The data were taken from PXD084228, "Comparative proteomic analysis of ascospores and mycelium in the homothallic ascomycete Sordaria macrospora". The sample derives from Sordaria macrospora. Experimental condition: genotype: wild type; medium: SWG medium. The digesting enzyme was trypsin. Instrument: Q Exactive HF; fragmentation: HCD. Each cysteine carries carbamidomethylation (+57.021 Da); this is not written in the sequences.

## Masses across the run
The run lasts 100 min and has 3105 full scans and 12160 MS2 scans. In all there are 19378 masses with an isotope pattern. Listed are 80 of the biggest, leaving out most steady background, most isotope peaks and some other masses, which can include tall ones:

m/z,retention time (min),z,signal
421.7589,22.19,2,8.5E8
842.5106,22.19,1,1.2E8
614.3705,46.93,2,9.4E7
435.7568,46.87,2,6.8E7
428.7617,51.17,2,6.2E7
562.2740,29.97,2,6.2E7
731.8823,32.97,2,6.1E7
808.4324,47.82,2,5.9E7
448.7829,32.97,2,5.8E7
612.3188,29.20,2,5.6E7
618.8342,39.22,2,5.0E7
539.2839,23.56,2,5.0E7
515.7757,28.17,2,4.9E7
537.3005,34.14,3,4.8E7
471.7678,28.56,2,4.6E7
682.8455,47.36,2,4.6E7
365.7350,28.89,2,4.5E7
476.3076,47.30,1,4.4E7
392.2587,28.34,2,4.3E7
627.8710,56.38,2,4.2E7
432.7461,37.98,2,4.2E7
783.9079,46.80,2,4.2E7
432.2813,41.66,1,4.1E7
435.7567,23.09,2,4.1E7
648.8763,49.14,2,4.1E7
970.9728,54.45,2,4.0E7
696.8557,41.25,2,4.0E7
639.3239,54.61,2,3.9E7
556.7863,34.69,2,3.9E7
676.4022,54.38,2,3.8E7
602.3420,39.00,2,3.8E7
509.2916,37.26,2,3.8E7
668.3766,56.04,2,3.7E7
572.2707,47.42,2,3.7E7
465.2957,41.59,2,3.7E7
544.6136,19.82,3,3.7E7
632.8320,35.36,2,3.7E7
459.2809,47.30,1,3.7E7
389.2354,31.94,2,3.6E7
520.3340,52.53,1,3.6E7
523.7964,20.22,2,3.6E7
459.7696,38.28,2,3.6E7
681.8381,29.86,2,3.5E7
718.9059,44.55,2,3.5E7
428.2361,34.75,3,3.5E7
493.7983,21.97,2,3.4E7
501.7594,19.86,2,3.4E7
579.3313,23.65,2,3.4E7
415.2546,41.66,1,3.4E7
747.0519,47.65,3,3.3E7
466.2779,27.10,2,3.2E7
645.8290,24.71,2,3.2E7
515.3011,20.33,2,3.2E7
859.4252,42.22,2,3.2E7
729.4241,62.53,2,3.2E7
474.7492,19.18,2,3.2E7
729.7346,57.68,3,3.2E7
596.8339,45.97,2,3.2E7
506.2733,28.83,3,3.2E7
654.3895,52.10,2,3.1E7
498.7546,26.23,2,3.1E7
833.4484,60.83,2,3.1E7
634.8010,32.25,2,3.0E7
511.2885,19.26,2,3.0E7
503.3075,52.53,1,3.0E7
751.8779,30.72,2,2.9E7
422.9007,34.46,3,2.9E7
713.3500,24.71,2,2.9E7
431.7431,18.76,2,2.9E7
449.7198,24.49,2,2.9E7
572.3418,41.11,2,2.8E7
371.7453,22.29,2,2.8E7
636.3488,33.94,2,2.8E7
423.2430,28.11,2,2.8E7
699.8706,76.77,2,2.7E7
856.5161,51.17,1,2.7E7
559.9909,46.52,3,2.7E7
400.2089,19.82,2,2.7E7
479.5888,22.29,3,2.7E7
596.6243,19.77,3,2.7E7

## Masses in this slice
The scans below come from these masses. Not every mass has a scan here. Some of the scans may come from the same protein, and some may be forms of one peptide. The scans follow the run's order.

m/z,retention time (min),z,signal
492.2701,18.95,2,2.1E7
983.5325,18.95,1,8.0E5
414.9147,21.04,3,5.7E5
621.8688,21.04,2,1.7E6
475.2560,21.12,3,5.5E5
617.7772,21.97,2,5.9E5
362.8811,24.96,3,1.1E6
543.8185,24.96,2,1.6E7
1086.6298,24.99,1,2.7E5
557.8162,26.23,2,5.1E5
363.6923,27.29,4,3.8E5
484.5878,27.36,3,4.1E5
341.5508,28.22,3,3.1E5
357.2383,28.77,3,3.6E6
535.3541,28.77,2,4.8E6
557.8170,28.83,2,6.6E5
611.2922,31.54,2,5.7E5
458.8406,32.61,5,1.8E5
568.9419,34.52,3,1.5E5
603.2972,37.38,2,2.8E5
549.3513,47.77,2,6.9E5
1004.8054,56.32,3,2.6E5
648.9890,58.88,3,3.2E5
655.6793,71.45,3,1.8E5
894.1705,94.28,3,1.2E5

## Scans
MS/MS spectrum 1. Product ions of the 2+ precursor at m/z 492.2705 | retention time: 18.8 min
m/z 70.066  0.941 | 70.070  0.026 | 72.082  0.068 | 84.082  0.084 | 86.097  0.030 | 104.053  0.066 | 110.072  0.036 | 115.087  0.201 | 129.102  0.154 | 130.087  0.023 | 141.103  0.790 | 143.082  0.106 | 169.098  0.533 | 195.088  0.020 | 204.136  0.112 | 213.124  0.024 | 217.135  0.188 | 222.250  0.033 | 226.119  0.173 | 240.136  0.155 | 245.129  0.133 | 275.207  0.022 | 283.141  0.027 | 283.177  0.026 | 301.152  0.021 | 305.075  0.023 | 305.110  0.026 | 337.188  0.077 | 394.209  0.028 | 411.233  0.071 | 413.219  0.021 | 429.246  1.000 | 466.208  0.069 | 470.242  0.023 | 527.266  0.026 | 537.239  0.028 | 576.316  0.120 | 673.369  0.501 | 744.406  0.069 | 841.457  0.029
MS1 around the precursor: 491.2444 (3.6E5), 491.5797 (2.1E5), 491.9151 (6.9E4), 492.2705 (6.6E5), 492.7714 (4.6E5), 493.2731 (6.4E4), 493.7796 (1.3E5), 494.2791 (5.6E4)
Candidates:
#1 AAPAPFPQGK (confident)
Marked peaks: {"y2": 204.136, "y4": 429.246, "y5": 576.316, "y6": 673.369, "y6^2+": 337.188, "y7": 744.406, "y8": 841.457, "b2": 143.082, "b3": 240.136, "y1-H2O": 129.102, "y1-NH3": 130.087, "y4-H2O": 411.233, "a2": 115.087, "int. AP-CO": 141.103, "int. AP": 169.098, "int. PF-CO": 217.135, "int. PQ": 226.119, "int. PF": 245.129, "int. PQG": 283.141, "int. PAPF": 413.219, "int. PFPQ": 470.242, "int. PFPQG": 527.266, "P immonium": 70.066, "K-NH3 immonium": 84.082}

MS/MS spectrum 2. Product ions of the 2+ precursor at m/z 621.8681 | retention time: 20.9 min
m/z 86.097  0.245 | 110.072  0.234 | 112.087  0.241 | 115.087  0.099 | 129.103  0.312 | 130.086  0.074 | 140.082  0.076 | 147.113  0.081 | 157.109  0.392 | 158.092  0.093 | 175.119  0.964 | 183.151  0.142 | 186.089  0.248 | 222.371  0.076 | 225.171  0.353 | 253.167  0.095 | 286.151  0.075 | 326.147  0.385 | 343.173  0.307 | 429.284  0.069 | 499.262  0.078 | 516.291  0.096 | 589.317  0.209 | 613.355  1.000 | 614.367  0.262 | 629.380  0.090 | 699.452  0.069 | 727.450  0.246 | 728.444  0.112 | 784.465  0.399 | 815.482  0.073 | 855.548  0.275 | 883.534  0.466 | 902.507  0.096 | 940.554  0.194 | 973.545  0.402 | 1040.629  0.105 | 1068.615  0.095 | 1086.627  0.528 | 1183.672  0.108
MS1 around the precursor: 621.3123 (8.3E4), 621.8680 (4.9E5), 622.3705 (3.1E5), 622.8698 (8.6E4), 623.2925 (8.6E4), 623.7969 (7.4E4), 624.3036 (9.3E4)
Candidates:
#1 RLASSVLGVGQR (confident)
Marked peaks: {"y1": 175.119, "y5": 516.291, "y6": 629.380, "y7": 728.444, "y8": 815.482, "y9": 902.507, "y10": 973.545, "y11": 1086.627, "b6": 614.367, "b7": 727.450, "b8": 784.465, "b9": 883.534, "b10": 940.554, "b11": 1068.615, "y1-H2O": 157.109, "y1-NH3": 158.092, "y2-NH3": 286.151, "y3-NH3": 343.173, "y5-NH3": 499.262, "b2-NH3": 253.167, "a7": 699.452, "a9": 855.548, "a11": 1040.629, "p-NH3^2+": 613.355, "int. GQ": 186.089, "L/I immonium": 86.097, "R-NH3 immonium": 112.087}

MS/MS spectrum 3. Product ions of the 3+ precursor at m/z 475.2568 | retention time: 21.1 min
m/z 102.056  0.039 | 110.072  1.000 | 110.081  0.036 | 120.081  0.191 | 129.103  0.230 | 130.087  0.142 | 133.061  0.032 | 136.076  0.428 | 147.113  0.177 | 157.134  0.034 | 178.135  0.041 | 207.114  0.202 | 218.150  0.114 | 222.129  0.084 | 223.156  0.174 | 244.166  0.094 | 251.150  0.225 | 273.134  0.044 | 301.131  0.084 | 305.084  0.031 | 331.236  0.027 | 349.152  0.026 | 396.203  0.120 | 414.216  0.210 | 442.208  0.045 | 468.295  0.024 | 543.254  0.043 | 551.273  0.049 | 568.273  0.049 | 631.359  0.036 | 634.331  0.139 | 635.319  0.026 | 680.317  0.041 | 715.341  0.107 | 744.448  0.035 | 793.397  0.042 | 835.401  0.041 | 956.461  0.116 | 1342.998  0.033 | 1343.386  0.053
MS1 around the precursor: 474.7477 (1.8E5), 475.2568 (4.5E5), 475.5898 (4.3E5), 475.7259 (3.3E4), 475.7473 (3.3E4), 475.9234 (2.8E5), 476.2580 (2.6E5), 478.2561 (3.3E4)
Candidates:
#1 HLYHELYHLAK (confident)
Marked peaks: {"y1": 147.113, "y2": 218.150, "y3": 331.236, "y4": 468.295, "y5": 631.359, "y6": 744.448, "b2": 251.150, "b3": 414.216, "b4": 551.273, "b5": 680.317, "b6": 793.397, "b7": 956.461, "y1-H2O": 129.103, "y1-NH3": 130.087, "b3-H2O": 396.203, "a2": 223.156, "int. YH-CO": 273.134, "int. YH": 301.131, "int. LYHE": 543.254, "E immonium": 102.056, "H immonium": 110.072, "Y immonium": 136.076}

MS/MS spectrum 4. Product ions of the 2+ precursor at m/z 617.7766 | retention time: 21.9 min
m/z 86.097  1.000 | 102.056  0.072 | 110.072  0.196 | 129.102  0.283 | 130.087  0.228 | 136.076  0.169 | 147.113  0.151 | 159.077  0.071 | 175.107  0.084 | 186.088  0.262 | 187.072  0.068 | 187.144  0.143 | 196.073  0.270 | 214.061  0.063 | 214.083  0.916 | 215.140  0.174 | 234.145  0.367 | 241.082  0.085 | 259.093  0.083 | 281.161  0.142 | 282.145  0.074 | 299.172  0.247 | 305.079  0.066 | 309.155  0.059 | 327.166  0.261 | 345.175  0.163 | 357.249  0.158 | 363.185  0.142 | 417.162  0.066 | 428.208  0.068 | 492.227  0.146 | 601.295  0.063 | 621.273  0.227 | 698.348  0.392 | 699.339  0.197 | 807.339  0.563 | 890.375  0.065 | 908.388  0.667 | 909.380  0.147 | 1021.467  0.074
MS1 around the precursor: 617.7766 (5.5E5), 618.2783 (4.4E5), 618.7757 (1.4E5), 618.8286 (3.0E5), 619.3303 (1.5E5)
Candidates:
#1 [Formyl]-NALTGEEEESK (probable)
Marked peaks: {"y1": 147.113, "y2": 234.145, "y3": 363.185, "y4": 492.227, "y5": 621.273, "y7": 807.339, "y8": 908.388, "y9": 1021.467, "b2": 214.083, "b3": 327.166, "b4": 428.208, "y1-H2O": 129.102, "y1-NH3": 130.087, "y3-H2O": 345.175, "y8-H2O": 890.375, "b2-H2O": 196.073, "b3-H2O": 309.155, "a2": 186.088, "a3": 299.172, "int. TG": 159.077, "int. GE": 187.072, "int. LT-CO": 187.144, "int. LT": 215.140, "int. EE-H2O": 241.082, "int. EE": 259.093, "int. TGEE": 417.162, "L/I immonium": 86.097, "E immonium": 102.056}

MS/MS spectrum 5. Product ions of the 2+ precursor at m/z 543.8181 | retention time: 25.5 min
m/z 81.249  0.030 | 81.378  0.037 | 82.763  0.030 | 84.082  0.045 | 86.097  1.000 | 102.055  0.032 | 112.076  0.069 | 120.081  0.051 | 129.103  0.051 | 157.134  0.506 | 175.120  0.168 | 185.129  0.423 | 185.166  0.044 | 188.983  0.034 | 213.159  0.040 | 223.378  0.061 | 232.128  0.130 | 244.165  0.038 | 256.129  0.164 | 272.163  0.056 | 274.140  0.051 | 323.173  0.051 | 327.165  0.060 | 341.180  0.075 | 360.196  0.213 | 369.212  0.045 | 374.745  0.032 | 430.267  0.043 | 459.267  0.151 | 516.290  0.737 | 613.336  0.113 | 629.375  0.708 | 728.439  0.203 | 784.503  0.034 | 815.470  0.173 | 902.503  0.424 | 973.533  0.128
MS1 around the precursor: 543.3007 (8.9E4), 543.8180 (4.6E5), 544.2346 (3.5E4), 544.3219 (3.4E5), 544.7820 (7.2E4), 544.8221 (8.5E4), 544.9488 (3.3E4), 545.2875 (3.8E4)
Relative to scan 2, this peptide measures about 156.10 Da lighter. Shared peaks include scan 2's y1, y5, y6, y7, y8, y9 and y10.
Candidates:
#1 LASSVLGVGQR (confident)
Marked peaks: {"y1": 175.120, "y3": 360.196, "y4": 459.267, "y5": 516.290, "y6": 629.375, "y7": 728.439, "y8": 815.470, "y9": 902.503, "y10": 973.533, "b2": 185.129, "b3": 272.163, "b4-H2O": 341.180, "a2": 157.134, "a3": 244.165, "int. VL-CO": 185.166, "int. VL": 213.159, "int. SSV-H2O": 256.129, "int. SSV": 274.140, "L/I immonium": 86.097}

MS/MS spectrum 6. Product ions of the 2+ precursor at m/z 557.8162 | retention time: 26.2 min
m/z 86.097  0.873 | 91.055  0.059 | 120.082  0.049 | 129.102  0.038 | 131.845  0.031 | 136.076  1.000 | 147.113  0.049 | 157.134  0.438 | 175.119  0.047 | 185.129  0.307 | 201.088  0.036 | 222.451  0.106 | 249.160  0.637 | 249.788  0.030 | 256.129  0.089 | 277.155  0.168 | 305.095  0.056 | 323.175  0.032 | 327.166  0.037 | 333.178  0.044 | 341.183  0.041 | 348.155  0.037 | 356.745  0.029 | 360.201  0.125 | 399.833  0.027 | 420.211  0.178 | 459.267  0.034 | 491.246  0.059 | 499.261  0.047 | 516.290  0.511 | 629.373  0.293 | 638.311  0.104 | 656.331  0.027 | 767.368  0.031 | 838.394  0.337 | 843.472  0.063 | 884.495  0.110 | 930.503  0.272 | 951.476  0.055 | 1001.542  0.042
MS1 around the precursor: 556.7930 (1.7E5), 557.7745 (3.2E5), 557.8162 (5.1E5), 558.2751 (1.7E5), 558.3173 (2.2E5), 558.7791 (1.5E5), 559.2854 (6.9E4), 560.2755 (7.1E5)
Compared with scan 5, the neutral mass is about 28.00 Da heavier. Recurring here: scan 5's b2, y1, y3, y4, y5 and y6. Shifted by that mass: that scan's y8 to 843.472, y9 to 930.503, y10 to 1001.542.
Candidates:
#1 LASS[Formyl]VLGVGQR (possible)
Marked peaks: {"y1": 175.119, "y3": 360.201, "y4": 459.267, "y5": 516.290, "y6": 629.373, "y8": 843.472, "y9": 930.503, "y10": 1001.542, "b2": 185.129, "y5-NH3": 499.261, "a2": 157.134, "L/I immonium": 86.097}

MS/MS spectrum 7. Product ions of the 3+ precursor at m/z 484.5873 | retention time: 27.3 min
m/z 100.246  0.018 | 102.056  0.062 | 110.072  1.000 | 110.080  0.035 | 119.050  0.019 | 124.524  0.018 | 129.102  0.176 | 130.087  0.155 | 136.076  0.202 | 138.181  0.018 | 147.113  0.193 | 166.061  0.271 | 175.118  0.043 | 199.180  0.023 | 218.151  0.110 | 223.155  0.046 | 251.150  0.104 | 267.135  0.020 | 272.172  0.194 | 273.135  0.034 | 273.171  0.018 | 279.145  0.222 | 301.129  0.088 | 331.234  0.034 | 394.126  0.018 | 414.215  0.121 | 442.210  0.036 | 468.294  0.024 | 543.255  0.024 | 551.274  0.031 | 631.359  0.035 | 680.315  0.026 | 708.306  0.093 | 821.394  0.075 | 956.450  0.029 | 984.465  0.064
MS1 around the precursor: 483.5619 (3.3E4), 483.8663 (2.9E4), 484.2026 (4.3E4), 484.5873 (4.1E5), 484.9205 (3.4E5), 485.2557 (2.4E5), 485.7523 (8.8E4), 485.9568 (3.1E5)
Compared with scan 3, this peptide measures about 27.99 Da heavier. Shared peaks include scan 3's y1, y2, y3, y4 and y5. Shifted by that mass: scan 3's b2 to 279.145, b3 to 442.210, b5 to 708.306, b6 to 821.394, b7 to 984.465.
Candidates:
#1 [Formyl]-HLYHELYHLAK (likely)
Marked peaks: {"y1": 147.113, "y2": 218.151, "y3": 331.234, "y4": 468.294, "y5": 631.359, "b1": 166.061, "b2": 279.145, "b3": 442.210, "b5": 708.306, "b6": 821.394, "b7": 984.465, "y1-H2O": 129.102, "y1-NH3": 130.087, "a2": 251.150, "a3": 414.215, "a5": 680.315, "int. YH-CO": 273.135, "int. YH": 301.129, "int. LYHE": 543.255, "E immonium": 102.056, "H immonium": 110.072, "Y immonium": 136.076}

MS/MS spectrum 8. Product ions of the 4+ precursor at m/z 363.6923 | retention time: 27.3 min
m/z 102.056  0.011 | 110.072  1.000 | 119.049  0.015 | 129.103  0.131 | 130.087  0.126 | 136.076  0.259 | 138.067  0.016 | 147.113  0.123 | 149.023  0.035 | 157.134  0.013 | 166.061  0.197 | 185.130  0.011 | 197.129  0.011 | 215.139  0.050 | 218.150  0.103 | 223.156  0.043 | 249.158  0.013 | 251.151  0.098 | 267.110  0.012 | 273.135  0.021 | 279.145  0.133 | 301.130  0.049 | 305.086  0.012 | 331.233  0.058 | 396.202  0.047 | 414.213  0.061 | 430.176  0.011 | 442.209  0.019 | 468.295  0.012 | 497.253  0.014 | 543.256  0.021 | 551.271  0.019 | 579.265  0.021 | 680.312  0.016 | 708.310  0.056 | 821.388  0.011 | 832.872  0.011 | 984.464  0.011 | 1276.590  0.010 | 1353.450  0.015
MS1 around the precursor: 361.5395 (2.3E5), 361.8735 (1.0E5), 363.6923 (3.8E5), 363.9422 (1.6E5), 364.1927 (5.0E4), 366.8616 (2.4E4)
Relative to scan 3, the neutral mass is about 27.99 Da heavier. Shared peaks include that scan's y1, y2, y3 and y4. Shifted by that mass: that scan's b2 to 279.145, b3 to 442.209, b4 to 579.265, b5 to 708.310, b6 to 821.388.
Candidates:
#1 [Formyl]-HLYHELYHLAK (likely)
Marked peaks: {"y1": 147.113, "y2": 218.150, "y3": 331.233, "y4": 468.295, "b1": 166.061, "b2": 279.145, "b3": 442.209, "b4": 579.265, "b5": 708.310, "b6": 821.388, "b7": 984.464, "y1-H2O": 129.103, "y1-NH3": 130.087, "y8-NH3^2+": 497.253, "a1": 138.067, "a2": 251.151, "a3": 414.213, "a4": 551.271, "a5": 680.312, "int. LA-CO": 157.134, "int. LA": 185.130, "int. HE": 267.110, "int. YH-CO": 273.135, "int. YH": 301.130, "int. YHE": 430.176, "int. LYHE": 543.256, "E immonium": 102.056, "H immonium": 110.072, "Y immonium": 136.076}

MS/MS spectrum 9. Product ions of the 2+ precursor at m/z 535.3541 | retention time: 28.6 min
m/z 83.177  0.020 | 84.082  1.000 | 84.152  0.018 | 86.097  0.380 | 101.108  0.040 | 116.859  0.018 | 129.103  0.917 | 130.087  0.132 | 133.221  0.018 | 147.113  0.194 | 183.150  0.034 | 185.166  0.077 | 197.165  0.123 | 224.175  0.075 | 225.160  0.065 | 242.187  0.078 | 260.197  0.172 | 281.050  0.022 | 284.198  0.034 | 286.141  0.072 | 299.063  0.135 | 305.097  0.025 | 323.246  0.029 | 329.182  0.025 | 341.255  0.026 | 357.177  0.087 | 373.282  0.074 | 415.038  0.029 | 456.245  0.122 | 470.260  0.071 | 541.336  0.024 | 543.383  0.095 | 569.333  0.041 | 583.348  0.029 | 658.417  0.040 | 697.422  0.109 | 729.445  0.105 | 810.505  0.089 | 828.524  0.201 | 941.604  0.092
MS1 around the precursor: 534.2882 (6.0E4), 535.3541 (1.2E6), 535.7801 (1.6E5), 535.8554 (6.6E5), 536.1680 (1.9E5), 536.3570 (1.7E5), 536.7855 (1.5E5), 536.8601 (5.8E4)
Candidates:
#1 KLVADGLIIK (confident)
Marked peaks: {"y1": 147.113, "y2": 260.197, "y3": 373.282, "y5": 543.383, "y6": 658.417, "y7": 729.445, "y8": 828.524, "y9": 941.604, "b2": 242.187, "b3": 341.255, "b7": 697.422, "b8": 810.505, "y1-H2O": 129.103, "y1-NH3": 130.087, "b2-H2O": 224.175, "b2-NH3": 225.160, "b3-H2O": 323.246, "a1": 101.108, "int. LVA": 284.198, "int. VAD": 286.141, "int. ADGL": 357.177, "K-NH3 immonium": 84.082, "L/I immonium": 86.097}

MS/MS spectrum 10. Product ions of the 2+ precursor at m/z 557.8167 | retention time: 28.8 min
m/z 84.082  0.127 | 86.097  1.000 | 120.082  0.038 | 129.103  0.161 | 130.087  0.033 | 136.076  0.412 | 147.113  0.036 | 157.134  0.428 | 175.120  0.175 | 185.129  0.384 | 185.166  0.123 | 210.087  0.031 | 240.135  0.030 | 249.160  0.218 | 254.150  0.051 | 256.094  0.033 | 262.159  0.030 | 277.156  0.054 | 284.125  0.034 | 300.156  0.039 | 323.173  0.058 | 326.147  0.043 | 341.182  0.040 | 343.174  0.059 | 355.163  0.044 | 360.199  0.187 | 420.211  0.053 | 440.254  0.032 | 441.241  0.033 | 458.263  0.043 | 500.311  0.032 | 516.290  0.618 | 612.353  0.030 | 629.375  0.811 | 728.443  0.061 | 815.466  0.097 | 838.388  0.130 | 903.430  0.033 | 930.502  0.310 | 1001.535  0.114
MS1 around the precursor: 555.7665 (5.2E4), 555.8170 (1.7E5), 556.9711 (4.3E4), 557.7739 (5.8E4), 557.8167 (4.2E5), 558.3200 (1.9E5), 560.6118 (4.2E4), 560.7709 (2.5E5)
Compared with scan 5, the neutral mass is about 28.00 Da heavier. Shared peaks include scan 5's b2, y1, y3, y5, y6, y7 and y8. Moved by the same mass: that scan's b3 to 300.156, y9 to 930.502, y10 to 1001.535.
Candidates:
#1 LAS[Formyl]SVLGVGQR (likely)
#2 LASS[Formyl]VLGVGQR (unlikely)
Marked peaks (best match): {"y1": 175.120, "y3": 360.199, "y5": 516.290, "y6": 629.375, "y7": 728.443, "y8": 815.466, "y9": 930.502, "y10": 1001.535, "b2": 185.129, "b3": 300.156, "y3-NH3": 343.174, "y6-NH3": 612.353, "a2": 157.134, "L/I immonium": 86.097}

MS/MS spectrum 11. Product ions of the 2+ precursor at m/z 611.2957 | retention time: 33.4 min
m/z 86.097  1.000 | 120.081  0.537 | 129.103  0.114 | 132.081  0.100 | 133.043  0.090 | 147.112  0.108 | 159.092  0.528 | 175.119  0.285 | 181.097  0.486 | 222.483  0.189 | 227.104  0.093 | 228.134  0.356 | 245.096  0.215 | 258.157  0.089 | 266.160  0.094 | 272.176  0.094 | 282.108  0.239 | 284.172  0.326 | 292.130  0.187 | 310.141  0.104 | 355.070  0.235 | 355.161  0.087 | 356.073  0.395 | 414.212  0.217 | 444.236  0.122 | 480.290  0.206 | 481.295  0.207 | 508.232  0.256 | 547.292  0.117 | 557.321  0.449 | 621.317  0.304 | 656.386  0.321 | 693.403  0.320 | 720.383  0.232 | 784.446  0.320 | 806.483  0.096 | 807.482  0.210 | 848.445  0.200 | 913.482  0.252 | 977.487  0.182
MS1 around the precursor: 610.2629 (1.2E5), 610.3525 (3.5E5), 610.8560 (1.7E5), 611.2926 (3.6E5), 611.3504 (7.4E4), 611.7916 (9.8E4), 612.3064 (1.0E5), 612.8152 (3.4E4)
Candidates:
#1 M[Oxidation]PEQVLWM[Oxidation]R (confident)
Marked peaks: {"y1": 175.119, "y3": 508.232, "y4": 621.317, "y5": 720.383, "y6": 848.445, "y7": 977.487, "b2": 245.096, "y2-CH4SO": 258.157, "y3-CH4SO": 444.236, "y4-CH4SO": 557.321, "y5-CH4SO": 656.386, "y6-CH4SO": 784.446, "b2-CH4SO": 181.097, "b3-CH4SO": 310.141, "int. PEQ": 355.161, "L/I immonium": 86.097, "W immonium": 159.092}
Further peaks fit a co-eluting peptide: INWIVNPVHK, charge 2, m/z 610.35; its peaks: y1 147.112, b2 228.134, y2 284.172, b3 414.212, y4 480.290, y6 693.403, y7 806.483

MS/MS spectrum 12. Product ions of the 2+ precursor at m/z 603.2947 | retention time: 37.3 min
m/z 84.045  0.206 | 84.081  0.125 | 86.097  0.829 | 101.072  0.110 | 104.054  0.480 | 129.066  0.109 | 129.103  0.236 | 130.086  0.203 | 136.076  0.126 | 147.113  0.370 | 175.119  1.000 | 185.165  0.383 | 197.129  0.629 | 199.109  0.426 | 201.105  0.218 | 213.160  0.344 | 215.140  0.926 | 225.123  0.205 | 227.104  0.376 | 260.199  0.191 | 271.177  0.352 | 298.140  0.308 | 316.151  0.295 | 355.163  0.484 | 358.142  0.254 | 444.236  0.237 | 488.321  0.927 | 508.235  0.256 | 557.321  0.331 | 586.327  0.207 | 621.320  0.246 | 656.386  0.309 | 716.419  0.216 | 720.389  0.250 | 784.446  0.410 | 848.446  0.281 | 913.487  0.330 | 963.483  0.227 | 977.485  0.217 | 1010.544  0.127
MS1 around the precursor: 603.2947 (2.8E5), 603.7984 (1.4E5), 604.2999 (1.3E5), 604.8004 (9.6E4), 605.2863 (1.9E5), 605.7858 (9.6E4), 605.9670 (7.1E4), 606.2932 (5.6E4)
Relative to scan 11, this peptide measures about 16.00 Da lighter. The peaks in common include scan 11's y1, y3, y4, y5, y6 and y7.
Candidates:
#1 MPEQVLWM[Oxidation]R (confident)
Marked peaks: {"y1": 175.119, "y3": 508.235, "y4": 621.320, "y5": 720.389, "y6": 848.446, "y7": 977.485, "b3": 358.142, "y3-CH4SO": 444.236, "y4-CH4SO": 557.321, "y5-CH4SO": 656.386, "y6-CH4SO": 784.446, "y7-CH4SO": 913.487, "y8-CH4SO": 1010.544, "a2": 201.105, "int. PEQ": 355.163, "E-H2O immonium": 84.045, "L/I immonium": 86.097, "Q immonium": 101.072, "M immonium": 104.054}

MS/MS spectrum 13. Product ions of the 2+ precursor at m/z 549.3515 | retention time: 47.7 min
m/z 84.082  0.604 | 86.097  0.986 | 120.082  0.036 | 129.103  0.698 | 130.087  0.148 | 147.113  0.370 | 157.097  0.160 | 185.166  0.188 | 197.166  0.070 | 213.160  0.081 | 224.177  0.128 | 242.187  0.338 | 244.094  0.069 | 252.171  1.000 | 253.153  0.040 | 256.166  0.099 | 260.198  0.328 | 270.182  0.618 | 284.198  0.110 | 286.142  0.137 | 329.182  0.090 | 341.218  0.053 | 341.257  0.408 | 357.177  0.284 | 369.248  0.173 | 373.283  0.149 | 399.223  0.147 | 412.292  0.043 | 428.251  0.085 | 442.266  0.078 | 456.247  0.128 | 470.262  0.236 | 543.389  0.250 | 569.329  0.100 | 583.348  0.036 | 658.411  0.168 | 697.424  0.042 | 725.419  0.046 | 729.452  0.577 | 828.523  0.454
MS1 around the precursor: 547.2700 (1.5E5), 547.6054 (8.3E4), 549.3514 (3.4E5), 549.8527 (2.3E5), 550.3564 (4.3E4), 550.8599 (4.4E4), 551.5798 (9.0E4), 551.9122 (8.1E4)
Compared with scan 9, this peptide measures about 27.99 Da heavier. The peaks in common include scan 9's y1, y2, y3, y5, y6, y7 and y8. Shifted by that mass: that scan's b2 to 270.182, b3 to 369.248, b7 to 725.419.
Candidates:
#1 [Formyl]-KLVADGLIIK (probable)
Marked peaks: {"y1": 147.113, "y2": 260.198, "y3": 373.283, "y5": 543.389, "y6": 658.411, "y7": 729.452, "y8": 828.523, "b1": 157.097, "b2": 270.182, "b3": 369.248, "b7": 725.419, "y1-NH3": 130.087, "b2-H2O": 252.171, "b2-NH3": 253.153, "a1": 129.103, "a2": 242.187, "a3": 341.257, "a7": 697.424, "int. LV-CO": 185.166, "int. LV": 213.160, "int. ADG": 244.094, "int. LVA": 284.198, "int. VAD": 286.142, "int. ADGL": 357.177, "int. LVAD": 399.223, "K-NH3 immonium": 84.082, "L/I immonium": 86.097}

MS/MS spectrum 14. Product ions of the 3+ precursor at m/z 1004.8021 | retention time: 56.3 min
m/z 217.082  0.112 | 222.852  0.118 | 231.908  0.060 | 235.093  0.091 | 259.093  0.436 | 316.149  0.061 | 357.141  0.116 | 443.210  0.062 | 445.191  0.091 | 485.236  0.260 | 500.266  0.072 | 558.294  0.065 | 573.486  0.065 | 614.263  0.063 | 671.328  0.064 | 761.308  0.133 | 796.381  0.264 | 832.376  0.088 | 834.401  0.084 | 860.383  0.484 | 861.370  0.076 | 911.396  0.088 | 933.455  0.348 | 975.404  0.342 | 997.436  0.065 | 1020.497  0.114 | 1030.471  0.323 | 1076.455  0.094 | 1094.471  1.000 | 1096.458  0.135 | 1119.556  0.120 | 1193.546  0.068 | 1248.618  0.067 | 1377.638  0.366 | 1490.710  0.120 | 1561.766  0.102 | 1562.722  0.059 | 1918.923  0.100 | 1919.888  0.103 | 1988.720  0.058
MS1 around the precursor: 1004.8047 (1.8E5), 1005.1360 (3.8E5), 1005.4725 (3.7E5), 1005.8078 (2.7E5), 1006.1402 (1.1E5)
Candidates:
#1 KEEIGNYVSVEELAEEVPSGDKM[Oxidation]EVDT (confident)
Marked peaks: {"y2": 235.093, "y10": 1094.471, "y11": 1193.546, "b4": 500.266, "b6": 671.328, "b7": 834.401, "b8": 933.455, "b9": 1020.497, "b10": 1119.556, "b11": 1248.618, "b12": 1377.638, "b13": 1490.710, "b14": 1561.766, "b17": 1918.923, "y2-H2O": 217.082, "y3-H2O": 316.149, "y4-H2O": 445.191, "y10-CH4SO": 1030.471, "y10-H2O": 1076.455, "int. EE": 259.093, "int. PSGD": 357.141, "int. EELA": 443.210, "int. PSGDK": 485.236}

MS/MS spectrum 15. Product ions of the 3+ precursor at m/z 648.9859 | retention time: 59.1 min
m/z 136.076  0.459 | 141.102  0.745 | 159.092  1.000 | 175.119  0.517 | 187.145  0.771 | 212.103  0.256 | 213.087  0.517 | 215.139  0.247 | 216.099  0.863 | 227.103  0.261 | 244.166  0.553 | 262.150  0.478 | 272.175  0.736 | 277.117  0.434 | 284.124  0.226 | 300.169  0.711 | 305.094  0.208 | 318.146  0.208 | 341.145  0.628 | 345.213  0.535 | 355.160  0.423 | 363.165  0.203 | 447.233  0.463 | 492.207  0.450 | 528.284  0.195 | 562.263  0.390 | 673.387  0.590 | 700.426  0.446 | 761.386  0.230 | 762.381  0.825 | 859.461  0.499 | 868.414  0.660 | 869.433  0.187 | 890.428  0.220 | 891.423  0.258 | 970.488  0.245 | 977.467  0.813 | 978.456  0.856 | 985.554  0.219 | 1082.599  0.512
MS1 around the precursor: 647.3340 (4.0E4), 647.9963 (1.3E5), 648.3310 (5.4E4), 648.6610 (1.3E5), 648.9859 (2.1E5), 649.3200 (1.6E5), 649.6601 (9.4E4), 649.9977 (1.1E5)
Candidates:
#1 IWLDPNEVSEISN[Deamidated]ANSR (probable)
#2 IWLDPNEVSEISNAN[Deamidated]SR (unlikely)
Marked peaks (best match): {"y1": 175.119, "y2": 262.150, "y4": 447.233, "y5": 562.263, "y7": 762.381, "y8": 891.423, "y9": 978.456, "b2": 300.169, "b4": 528.284, "b7": 868.414, "a2": 272.175, "int. PNE": 341.145, "W immonium": 159.092}

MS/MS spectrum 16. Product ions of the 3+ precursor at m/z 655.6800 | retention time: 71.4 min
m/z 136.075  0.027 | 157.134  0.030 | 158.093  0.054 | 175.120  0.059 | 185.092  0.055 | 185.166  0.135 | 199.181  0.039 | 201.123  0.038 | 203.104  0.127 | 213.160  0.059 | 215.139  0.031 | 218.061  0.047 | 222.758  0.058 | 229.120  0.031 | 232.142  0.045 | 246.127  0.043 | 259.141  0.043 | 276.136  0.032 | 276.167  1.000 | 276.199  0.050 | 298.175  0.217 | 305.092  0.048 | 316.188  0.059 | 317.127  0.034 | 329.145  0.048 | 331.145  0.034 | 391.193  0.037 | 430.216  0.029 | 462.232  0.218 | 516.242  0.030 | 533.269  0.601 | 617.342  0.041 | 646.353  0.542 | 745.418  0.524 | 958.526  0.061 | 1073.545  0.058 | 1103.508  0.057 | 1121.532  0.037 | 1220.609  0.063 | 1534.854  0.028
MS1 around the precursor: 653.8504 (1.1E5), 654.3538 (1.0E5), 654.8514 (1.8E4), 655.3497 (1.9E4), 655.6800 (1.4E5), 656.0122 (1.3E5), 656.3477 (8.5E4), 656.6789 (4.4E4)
Candidates:
#1 TTIVGCIFDGGVVIAADTR (confident)
Marked peaks: {"y1": 175.120, "y2": 276.167, "y3": 391.193, "y4": 462.232, "y5": 533.269, "y6": 646.353, "y7": 745.418, "y10": 958.526, "y11": 1073.545, "b2": 203.104, "b3": 316.188, "b11": 1121.532, "b12": 1220.609, "y1-NH3": 158.093, "y2-NH3": 259.141, "y5-NH3": 516.242, "b2-H2O": 185.092, "b3-H2O": 298.175, "b11-H2O": 1103.508, "int. IV-CO": 185.166, "int. IV": 213.160, "int. TI": 215.139, "int. GC": 218.061, "int. VGC": 317.127, "int. DGGV": 329.145, "int. GCI": 331.145, "int. IVGC": 430.216}

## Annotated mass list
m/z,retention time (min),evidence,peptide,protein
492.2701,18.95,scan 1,AAPAPFPQGK,60S ribosomal protein L8 (A0A8S8ZCL8)
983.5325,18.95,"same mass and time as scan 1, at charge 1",AAPAPFPQGK,60S ribosomal protein L8 (A0A8S8ZCL8)
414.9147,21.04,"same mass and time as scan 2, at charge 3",RLASSVLGVGQR,Ribosomal protein L19 (A0A8S8ZZE1)
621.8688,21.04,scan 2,RLASSVLGVGQR,Ribosomal protein L19 (A0A8S8ZZE1)
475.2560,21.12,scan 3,HLYHELYHLAK,Ribosomal protein L19 (A0A8S8ZZE1)
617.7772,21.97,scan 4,[Formyl]-NALTGEEEESK,Ribosomal protein L19 (A0A8S8ZZE1)
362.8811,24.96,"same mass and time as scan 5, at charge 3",LASSVLGVGQR,Ribosomal protein L19 (A0A8S8ZZE1)
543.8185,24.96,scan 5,LASSVLGVGQR,Ribosomal protein L19 (A0A8S8ZZE1)
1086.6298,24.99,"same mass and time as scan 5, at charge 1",LASSVLGVGQR,Ribosomal protein L19 (A0A8S8ZZE1)
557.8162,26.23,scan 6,LASS[Formyl]VLGVGQR (uncertain),"Ribosomal protein L19 (A0A8S8ZZE1), if the peptide is right"
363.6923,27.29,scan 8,[Formyl]-HLYHELYHLAK (uncertain),"Ribosomal protein L19 (A0A8S8ZZE1), if the peptide is right"
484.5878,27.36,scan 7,[Formyl]-HLYHELYHLAK (uncertain),"Ribosomal protein L19 (A0A8S8ZZE1), if the peptide is right"
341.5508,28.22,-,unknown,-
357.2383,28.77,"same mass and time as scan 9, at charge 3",KLVADGLIIK,Ribosomal protein L19 (A0A8S8ZZE1)
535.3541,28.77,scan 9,KLVADGLIIK,Ribosomal protein L19 (A0A8S8ZZE1)
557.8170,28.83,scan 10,LAS[Formyl]SVLGVGQR (site uncertain),Ribosomal protein L19 (A0A8S8ZZE1)
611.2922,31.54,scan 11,M[Oxidation]PEQVLWM[Oxidation]R,Ribosomal protein L19 (A0A8S8ZZE1)
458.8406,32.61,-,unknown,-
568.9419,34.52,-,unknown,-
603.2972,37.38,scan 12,MPEQVLWM[Oxidation]R,Ribosomal protein L19 (A0A8S8ZZE1)
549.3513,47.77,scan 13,[Formyl]-KLVADGLIIK,Ribosomal protein L19 (A0A8S8ZZE1)
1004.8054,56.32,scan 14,KEEIGNYVSVEELAEEVPSGDKM[Oxidation]EVDT,proteasome endopeptidase complex (A0A8S8ZRG3)
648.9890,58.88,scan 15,IWLDPNEVSEISN[Deamidated]ANSR (site uncertain),Ribosomal protein L19 (A0A8S8ZZE1)
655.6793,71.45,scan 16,TTIVGCIFDGGVVIAADTR,proteasome endopeptidase complex (A0A8S8ZRG3)
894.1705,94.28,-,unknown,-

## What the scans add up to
- Scans 2, 3, 4, 5, 9, 10, 11, 12, 13 and 15: 7 peptides of Ribosomal protein L19 (SMACR_12706, A0A8S8ZZE1). These scans cover residues 9-20, 22-38, 43-52, 89-97, 118-128 and 182-192 of its 192 residues. Scans 6, 7 and 8 may belong here too.
- Scans 14 and 16: 2 peptides of proteasome endopeptidase complex (SMACR_04903, A0A8S8ZRG3). These scans cover residues 30-48 and 248-274 of its 274 residues.